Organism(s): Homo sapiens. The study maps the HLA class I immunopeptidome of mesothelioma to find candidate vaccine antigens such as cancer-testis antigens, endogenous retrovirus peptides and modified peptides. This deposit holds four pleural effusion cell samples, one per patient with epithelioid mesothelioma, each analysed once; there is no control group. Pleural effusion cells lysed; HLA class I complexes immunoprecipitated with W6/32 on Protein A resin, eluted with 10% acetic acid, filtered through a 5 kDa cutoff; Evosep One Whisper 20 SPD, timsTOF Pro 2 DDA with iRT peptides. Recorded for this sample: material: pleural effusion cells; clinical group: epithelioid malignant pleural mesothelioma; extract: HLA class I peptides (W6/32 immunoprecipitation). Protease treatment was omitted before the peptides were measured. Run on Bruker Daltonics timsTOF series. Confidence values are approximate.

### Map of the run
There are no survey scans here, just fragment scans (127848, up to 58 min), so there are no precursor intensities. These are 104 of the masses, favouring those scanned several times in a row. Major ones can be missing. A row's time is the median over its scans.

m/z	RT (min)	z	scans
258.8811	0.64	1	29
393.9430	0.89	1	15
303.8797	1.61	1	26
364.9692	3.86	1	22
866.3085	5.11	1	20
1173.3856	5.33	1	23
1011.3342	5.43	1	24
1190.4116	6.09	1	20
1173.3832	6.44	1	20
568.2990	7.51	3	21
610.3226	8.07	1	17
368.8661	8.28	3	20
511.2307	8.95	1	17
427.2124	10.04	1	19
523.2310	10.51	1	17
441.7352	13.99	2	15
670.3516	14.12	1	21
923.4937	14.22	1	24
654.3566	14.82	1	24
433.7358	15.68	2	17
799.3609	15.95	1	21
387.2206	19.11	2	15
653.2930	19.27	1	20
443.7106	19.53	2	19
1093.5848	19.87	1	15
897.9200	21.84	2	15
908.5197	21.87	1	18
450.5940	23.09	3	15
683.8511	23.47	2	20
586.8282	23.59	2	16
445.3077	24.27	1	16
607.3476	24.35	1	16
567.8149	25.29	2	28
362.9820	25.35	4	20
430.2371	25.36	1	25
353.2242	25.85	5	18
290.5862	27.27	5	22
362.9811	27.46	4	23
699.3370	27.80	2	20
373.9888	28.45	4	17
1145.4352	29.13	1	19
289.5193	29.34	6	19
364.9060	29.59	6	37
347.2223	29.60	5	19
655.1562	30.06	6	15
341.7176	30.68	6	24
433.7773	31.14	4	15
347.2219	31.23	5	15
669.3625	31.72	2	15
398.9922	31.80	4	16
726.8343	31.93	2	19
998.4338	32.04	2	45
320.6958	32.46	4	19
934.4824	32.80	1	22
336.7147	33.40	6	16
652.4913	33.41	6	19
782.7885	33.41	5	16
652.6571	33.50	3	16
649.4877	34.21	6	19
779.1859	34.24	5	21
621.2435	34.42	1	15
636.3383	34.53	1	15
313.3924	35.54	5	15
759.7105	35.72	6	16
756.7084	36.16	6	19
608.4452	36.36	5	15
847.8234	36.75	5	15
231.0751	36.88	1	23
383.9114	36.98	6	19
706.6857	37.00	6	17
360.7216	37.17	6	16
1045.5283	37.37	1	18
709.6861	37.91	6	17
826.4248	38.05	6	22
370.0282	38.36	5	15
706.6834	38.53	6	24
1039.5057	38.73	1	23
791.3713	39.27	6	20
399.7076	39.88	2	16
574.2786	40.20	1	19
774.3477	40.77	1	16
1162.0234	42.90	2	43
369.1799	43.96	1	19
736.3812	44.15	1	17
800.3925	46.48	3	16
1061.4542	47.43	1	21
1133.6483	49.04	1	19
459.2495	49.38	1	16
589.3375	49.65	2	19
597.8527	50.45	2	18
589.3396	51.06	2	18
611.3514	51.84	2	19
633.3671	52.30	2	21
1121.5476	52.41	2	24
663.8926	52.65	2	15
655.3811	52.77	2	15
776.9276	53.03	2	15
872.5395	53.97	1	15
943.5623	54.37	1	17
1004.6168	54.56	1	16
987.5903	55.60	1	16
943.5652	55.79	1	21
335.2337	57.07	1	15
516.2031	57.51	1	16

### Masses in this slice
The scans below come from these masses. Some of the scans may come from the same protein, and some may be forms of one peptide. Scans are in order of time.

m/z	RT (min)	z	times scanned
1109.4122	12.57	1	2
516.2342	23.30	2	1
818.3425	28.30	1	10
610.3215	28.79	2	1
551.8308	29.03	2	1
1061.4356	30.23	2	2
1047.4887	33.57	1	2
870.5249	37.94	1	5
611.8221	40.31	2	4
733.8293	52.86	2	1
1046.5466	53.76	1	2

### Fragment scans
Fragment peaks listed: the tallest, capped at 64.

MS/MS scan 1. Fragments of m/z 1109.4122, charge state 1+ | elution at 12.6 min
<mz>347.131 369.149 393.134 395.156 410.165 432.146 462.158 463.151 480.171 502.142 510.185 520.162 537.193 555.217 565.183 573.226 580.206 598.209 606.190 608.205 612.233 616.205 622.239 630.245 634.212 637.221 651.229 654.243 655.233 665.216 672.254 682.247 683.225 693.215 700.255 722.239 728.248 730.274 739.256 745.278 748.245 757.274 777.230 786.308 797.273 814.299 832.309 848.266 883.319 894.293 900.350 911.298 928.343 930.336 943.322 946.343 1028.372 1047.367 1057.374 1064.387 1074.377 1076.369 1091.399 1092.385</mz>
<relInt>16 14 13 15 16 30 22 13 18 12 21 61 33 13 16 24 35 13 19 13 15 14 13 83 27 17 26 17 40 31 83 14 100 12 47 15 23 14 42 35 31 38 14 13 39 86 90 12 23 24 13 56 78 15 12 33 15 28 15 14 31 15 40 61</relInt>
Explained peaks: 410.17 y4 | 573.23 y5 +Y | 630.25 y6 +G | 745.28 y7 +D | 832.31 y8 +S | 946.34 y9 +N | 480.17 b4 | 537.19 b5 +G | 700.26 b6 +Y | 757.27 b7 +G | 814.30 b8 +G | 928.34 b9 +N | 728.25 y7-NH3 | 520.16 b5-NH3 | 682.25 b6-H2O | 683.23 b6-NH3 | 739.26 b7-H2O | 797.27 b8-NH3 | 672.25 a6 | 786.31 a8 | 900.35 a9 | 1091.40 parent-H2O | 1092.39 parent-NH3 | 393.13 internal DGYG
First choice: YNSDGYGGNY
Match probability: 99%

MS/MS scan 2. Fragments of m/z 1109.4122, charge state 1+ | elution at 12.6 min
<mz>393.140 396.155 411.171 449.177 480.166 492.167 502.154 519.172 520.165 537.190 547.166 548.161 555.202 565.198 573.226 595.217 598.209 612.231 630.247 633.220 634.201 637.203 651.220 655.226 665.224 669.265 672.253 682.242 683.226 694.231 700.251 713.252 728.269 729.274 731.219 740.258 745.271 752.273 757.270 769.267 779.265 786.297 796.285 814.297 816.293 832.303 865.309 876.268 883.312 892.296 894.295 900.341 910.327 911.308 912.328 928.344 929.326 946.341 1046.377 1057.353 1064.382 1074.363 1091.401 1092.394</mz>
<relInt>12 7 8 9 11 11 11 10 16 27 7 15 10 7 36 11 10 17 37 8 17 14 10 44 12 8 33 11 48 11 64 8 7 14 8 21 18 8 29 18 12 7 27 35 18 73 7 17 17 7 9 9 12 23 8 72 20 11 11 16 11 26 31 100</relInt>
Same precursor as scan 1 and at about the same time. Recurring here: scan 1's b7, b8, b9, y5, y6, y7, y8 and y9.
Explained peaks: 573.23 y5 | 630.25 y6 +G | 745.27 y7 +D | 832.30 y8 +S | 946.34 y9 +N | 480.17 b4 | 537.19 b5 +G | 700.25 b6 +Y | 757.27 b7 +G | 814.30 b8 +G | 928.34 b9 +N | 929.33 y9-NH3 | 520.17 b5-NH3 | 682.24 b6-H2O | 683.23 b6-NH3 | 796.29 b8-H2O | 910.33 b9-H2O | 911.31 b9-NH3 | 672.25 a6 | 729.27 a7 | 786.30 a8 | 900.34 a9 | 1091.40 parent-H2O | 393.14 internal DGYG
First choice: YNSDGYGGNY
Match probability: 99%

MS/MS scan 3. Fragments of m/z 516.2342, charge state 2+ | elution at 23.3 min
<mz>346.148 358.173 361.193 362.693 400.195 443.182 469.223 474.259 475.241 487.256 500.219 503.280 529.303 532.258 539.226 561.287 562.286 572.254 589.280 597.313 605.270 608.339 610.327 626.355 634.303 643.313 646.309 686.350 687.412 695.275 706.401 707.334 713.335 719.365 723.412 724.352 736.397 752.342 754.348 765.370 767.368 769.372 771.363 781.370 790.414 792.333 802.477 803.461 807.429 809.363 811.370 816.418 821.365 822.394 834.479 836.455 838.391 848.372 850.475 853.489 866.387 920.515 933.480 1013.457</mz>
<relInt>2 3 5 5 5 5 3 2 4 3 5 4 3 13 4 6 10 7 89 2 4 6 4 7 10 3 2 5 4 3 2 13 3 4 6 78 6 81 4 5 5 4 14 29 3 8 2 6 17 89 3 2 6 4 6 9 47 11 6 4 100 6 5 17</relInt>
Explained peaks: 443.18 y4 | 500.22 y5 +G | 361.19 b3 +RGF | 475.24 b5 +GG | 532.26 b6 +G | 589.28 b7 +G | 752.34 b8 +Y | 809.36 b9 +G | 866.39 b10 +G | 572.25 b7-NH3 | 792.33 b9-NH3 | 848.37 b10-H2O | 561.29 a7 | 724.35 a8 | 781.37 a9 | 838.39 a10
First choice: RGFGGGGYGGF
Match probability: 99%

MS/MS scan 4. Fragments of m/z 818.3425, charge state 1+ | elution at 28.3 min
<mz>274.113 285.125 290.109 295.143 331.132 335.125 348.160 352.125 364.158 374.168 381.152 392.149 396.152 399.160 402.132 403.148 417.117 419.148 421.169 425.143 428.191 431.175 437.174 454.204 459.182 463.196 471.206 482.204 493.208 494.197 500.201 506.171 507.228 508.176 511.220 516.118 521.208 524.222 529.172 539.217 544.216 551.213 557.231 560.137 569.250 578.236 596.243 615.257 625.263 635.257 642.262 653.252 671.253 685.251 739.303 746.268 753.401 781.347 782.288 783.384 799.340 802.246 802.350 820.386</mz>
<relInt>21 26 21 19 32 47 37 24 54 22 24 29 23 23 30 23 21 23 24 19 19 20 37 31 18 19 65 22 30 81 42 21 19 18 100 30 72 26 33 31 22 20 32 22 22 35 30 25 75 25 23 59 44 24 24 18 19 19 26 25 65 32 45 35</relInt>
Explained peaks: 500.20 y5 | 557.23 y6 +G | 671.25 y8 +GG | 539.22 b6 | 596.24 b7 +G | 653.25 b8 +G | 521.21 b6-H2O | 578.24 b7-H2O | 635.26 b8-H2O | 511.22 a6 | 625.26 a8
First choice: FGGGGYGGF
Match probability: 65%
Not ruled out: YGGGFGGGF 30%

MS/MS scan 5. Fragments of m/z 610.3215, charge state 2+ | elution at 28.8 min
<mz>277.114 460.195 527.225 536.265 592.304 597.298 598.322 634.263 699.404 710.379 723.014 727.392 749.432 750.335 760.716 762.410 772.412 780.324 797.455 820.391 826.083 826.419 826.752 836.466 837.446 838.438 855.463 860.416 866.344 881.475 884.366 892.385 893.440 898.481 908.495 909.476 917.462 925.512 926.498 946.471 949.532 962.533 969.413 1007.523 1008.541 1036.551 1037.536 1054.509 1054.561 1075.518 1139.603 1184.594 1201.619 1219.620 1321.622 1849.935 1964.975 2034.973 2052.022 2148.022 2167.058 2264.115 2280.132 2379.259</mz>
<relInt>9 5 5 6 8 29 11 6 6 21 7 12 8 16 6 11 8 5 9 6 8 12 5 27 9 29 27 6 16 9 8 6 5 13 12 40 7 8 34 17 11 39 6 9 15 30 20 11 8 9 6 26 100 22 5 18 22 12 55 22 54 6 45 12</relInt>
Explained peaks: 762.41 y6 | 962.53 y8 +SL | 727.39 b6 | 855.46 b7 +Q | 926.50 b8 +A | 1054.56 b9 +Q | 277.11 y2-NH3 | 597.30 b5-NH3 | 710.38 b6-NH3 | 837.45 b7-H2O | 838.44 b7-NH3 | 908.50 b8-H2O | 909.48 b8-NH3 | 1036.55 b9-H2O | 1037.54 b9-NH3 | 699.40 a6 | 1219.62 parent
First choice: QESLRIQAQF
Match probability: 99%

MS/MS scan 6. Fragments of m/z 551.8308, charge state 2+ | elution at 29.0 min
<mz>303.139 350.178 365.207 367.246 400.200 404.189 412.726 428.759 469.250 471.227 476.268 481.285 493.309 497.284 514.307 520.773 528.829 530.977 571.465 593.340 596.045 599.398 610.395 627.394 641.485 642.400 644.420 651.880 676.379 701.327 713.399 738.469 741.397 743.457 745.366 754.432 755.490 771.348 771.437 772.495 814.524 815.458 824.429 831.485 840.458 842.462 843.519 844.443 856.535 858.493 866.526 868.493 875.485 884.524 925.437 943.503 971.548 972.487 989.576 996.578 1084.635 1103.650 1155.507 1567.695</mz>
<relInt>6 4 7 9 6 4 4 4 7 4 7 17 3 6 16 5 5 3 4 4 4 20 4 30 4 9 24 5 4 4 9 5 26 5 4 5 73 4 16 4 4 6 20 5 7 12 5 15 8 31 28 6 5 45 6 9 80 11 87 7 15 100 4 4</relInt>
Explained peaks: 476.27 y4 | 989.58 y8 | 367.25 b3 +IPR | 514.31 b4 +F | 627.39 b5 +I | 755.49 b6 +K | 884.52 b7 +E | 971.55 b8 +S | 875.49 y7-NH3 | 497.28 b4-NH3 | 738.47 b6-NH3 | 866.53 b7-H2O | 599.40 a5 | 856.54 a7 | 642.40 internal PRFIK | 771.44 internal PRFIKE
First choice: IPRFIKESL
Match probability: 99%

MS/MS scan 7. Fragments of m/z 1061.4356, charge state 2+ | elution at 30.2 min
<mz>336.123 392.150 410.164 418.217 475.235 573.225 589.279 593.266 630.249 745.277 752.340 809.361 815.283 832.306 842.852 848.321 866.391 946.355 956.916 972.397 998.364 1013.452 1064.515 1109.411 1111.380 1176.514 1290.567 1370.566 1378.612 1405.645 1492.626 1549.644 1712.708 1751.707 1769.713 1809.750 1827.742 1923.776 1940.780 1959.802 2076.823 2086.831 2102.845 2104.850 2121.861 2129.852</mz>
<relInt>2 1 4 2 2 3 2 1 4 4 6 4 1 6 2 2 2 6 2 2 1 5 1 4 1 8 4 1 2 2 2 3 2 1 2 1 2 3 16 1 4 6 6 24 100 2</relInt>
Relative to scan 1, the neutral mass is about 1012.45 Da heavier. Recurring here: scan 1's y4, y5, y6, y7, y8 and y9. Shifted by that mass: that scan's b4 to 1492.63 (b15 here), b5 to 1549.64 (b16 here), b6 to 1712.71 (b17 here), b7 to 1769.71 (b18 here), b9 to 1940.78 (b20 here).
Explained peaks: 410.16 y4 | 573.23 y5 +Y | 630.25 y6 +G | 745.28 y7 +D | 832.31 y8 +S | 946.36 y9 +N | 1109.41 y10 +Y | 418.22 b4 | 475.24 b5 +G | 589.28 b7 +GG | 752.34 b8 +Y | 809.36 b9 +G | 866.39 b10 +G | 1013.45 b11 +F | 1176.51 b12 +Y | 1290.57 b13 +N | 1492.63 b15 +SD | 1549.64 b16 +G | 1712.71 b17 +Y | 1769.71 b18 +G | 1940.78 b20 +GN | 336.12 y3-NH3 | 392.15 y4-H2O | 815.28 y8-NH3 | 848.32 b17-NH3++ | 1751.71 b18-H2O | 1809.75 b19-NH3 | 1923.78 b20-NH3 | 2121.86 parent
First choice: RGFGGGGYGGFYNSDGYGGNY
Match probability: 99%

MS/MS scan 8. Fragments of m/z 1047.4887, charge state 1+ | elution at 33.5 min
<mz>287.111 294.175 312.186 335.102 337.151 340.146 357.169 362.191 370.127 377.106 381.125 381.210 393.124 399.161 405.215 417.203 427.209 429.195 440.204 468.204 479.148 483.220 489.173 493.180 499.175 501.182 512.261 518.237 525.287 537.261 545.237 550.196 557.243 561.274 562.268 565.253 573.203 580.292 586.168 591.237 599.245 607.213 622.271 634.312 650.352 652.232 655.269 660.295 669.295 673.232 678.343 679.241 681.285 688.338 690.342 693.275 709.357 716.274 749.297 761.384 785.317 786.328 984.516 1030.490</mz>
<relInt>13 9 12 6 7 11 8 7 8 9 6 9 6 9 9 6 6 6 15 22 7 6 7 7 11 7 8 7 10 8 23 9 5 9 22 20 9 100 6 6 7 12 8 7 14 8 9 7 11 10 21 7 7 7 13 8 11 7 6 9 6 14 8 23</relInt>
Explained peaks: 580.29 y5 | 340.15 b3 +[-17.0265]-QEV | 468.20 b4 +Q | 565.25 b5 +P | 678.34 b6 +I | 690.34 y6-H2O | 761.38 b7-H2O | 440.20 a4 | 537.26 a5 | 650.35 a6 | 294.18 internal PIT-H2O | 312.19 internal PIT | 357.17 internal EVQ
First choice: [-17.0265]-QEVQPITSY
Match probability: 99%

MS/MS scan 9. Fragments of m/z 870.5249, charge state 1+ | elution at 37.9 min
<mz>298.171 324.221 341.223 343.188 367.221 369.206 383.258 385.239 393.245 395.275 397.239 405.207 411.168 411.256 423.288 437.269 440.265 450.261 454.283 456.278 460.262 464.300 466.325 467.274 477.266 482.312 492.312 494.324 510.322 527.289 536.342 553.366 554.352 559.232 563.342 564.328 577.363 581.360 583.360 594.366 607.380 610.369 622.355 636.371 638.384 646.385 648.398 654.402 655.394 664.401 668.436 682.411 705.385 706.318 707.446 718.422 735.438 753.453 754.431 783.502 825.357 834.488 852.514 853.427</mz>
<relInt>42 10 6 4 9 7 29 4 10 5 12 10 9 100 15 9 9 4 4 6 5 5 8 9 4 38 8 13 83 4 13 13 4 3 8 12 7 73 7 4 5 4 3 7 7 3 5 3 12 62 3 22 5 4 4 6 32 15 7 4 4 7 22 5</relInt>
Explained peaks: 460.26 y5 | 783.50 y8 +PIL | 298.17 b3 +SPI | 411.26 b4 +L | 510.32 b5 +V | 581.36 b6 +A | 682.41 b7 +T | 753.45 b8 +A | 343.19 y4-H2O | 668.44 y7-H2O | 393.25 b4-H2O | 492.31 b5-H2O | 563.34 b6-H2O | 664.40 b7-H2O | 735.44 b8-H2O | 383.26 a4 | 553.37 a6 | 852.51 parent-H2O | 324.22 internal PIL | 385.24 internal LVAT | 423.29 internal PILV | 494.32 internal PILVA
First choice: SPILVATAV
Match probability: 95%

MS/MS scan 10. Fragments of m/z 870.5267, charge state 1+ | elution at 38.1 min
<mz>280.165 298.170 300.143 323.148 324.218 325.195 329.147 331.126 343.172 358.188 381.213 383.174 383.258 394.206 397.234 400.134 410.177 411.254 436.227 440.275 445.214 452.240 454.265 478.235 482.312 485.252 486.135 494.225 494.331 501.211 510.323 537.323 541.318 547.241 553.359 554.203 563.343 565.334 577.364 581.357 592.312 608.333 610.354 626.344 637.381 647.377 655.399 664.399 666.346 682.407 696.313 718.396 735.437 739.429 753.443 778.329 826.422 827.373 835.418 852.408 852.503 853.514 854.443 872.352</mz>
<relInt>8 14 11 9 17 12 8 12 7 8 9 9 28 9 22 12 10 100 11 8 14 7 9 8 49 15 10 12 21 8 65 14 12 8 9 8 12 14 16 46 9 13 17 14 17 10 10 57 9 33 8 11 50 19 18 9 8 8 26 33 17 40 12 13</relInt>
The same precursor as scan 9 and at about the same time. The peaks in common include that scan's b3, b4, b5, b6, b7 and b8.
Explained peaks: 298.17 b3 +SPI | 411.25 b4 +L | 510.32 b5 +V | 581.36 b6 +A | 682.41 b7 +T | 753.44 b8 +A | 563.34 b6-H2O | 664.40 b7-H2O | 735.44 b8-H2O | 383.26 a4 | 553.36 a6 | 852.50 parent-H2O | 494.33 internal PILVA
First choice: SPILVATAV
Match probability: 95%

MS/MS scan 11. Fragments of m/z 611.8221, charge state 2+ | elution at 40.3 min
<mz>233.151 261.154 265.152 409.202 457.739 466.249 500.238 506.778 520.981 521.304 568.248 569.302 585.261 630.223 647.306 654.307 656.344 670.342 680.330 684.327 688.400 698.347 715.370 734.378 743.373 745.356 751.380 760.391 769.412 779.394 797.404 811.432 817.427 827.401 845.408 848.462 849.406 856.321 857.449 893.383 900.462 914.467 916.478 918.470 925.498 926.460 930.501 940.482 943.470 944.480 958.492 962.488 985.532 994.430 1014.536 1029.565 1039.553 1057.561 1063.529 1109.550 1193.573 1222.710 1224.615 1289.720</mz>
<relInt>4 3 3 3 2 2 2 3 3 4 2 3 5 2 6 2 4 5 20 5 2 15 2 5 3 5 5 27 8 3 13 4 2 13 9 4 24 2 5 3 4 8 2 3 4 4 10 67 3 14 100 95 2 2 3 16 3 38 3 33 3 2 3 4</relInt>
Explained peaks: 265.15 y2 +VF | 734.38 y6 | 849.41 y7 +D | 962.49 y8 +I | 1109.55 y9 +F | 261.15 b2 +IF | 760.39 b6 | 857.45 b7 +P | 958.49 b8 +T | 1057.56 b9 +V | 944.48 y8-H2O | 743.37 b6-NH3 | 940.48 b8-H2O | 1039.55 b9-H2O | 930.50 a8 | 1029.57 a9 | 500.24 internal IDRD
First choice: IFIDRDPTVF
Match probability: 99%

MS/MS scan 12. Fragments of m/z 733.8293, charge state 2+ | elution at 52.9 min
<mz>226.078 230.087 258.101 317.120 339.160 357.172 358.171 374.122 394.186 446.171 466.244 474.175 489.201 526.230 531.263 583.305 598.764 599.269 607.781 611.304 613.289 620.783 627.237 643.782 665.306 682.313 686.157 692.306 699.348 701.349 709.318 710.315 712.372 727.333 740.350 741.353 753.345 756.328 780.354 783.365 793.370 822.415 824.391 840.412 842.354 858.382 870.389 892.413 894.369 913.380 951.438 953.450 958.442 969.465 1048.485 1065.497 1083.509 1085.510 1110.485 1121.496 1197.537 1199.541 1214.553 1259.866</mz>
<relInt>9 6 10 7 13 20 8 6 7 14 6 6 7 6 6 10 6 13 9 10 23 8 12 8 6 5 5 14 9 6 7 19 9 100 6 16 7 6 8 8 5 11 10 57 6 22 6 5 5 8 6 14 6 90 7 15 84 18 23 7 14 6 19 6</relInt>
Explained peaks: 627.24 y5 | 740.35 y6 +L | 1110.49 y9 +PSW | 258.10 b2 +QE | 357.17 b3 +V | 727.33 b6 +PSW | 840.41 b7 +L | 969.47 b8 +E | 1083.51 b9 +N | 1214.55 b10 +M | 339.16 b3-H2O | 709.32 b6-H2O | 710.32 b6-NH3 | 822.42 b7-H2O | 951.44 b8-H2O | 1065.50 b9-H2O | 1197.54 b10-NH3 | 699.35 a6 | 317.12 internal NMA | 446.17 internal ENMA | 613.29 internal PSWLE | 358.17 b3 iso1
First choice: QEVPSWLENMAY
Match probability: 99%

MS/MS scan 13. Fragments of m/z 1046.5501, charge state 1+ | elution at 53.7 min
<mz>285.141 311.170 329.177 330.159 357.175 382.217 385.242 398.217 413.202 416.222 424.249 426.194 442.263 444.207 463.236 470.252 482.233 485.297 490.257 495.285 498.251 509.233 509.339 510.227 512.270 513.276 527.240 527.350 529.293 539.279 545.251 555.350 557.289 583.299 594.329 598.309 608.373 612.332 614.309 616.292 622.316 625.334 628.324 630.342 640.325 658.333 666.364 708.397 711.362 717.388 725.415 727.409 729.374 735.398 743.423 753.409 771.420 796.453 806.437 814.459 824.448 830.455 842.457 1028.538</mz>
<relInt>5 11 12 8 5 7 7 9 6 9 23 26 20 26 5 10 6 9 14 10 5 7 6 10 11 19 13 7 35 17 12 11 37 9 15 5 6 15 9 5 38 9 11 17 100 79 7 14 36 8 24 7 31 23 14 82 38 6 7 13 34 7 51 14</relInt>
Explained peaks: 490.26 y4 | 717.39 y7 +GGI | 330.16 b3 +SEI | 444.21 b5 +GG | 557.29 b6 +I | 658.33 b7 +T | 771.42 b8 +I | 842.46 b9 +A | 426.19 b5-H2O | 539.28 b6-H2O | 640.33 b7-H2O | 753.41 b8-H2O | 824.45 b9-H2O | 529.29 a6 | 630.34 a7 | 743.42 a8 | 814.46 a9 | 1028.54 parent-H2O | 329.18 internal GGIT | 357.18 internal EIGG | 385.24 internal GITI
First choice: SEIGGITIAW
Match probability: 99%

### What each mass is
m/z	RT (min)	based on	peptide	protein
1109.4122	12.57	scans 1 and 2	YNSDGYGGNY	DDX3X (or a close relative)
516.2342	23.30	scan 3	RGFGGGGYGGF	DDX3X (or a close relative)
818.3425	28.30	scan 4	FGGGGYGGF (uncertain)	DDX3X (or a close relative), if the peptide is right
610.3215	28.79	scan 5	QESLRIQAQF	STAT5A (or a close relative)
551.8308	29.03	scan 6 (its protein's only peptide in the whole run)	IPRFIKESL	SLC30A5 (rests on one peptide)
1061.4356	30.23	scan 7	RGFGGGGYGGFYNSDGYGGNY	DDX3X (or a close relative)
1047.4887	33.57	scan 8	[-17.0265]-QEVQPITSY	SHKBP1
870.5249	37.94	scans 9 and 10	SPILVATAV	DDX3X (or a close relative)
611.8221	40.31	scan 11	IFIDRDPTVF	SHKBP1
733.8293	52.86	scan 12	QEVPSWLENMAY	DDX3X (or a close relative)
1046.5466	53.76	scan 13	SEIGGITIAW	STAT5A (or a close relative)

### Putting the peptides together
- Scans 1, 2, 3, 7, 9, 10 and 12: 5 peptides of ATP-dependent RNA helicase DDX3X (DDX3X, O00571). These scans cover residues 492-500, 565-576 and 632-652 of its 662 residues. Each could also come from a close relative. Scan 4 may belong here too.
- Scans 5 and 13: 2 peptides of Signal transducer and activator of transcription 5A (STAT5A, P42229). These scans cover residues 177-186 and 622-631 of its 794 residues. Each could also come from a close relative.
- Scans 8 and 11: 2 peptides of SH3KBP1-binding protein 1 (SHKBP1, Q8TBC3). These scans cover residues 63-72 and 322-330 of its 707 residues.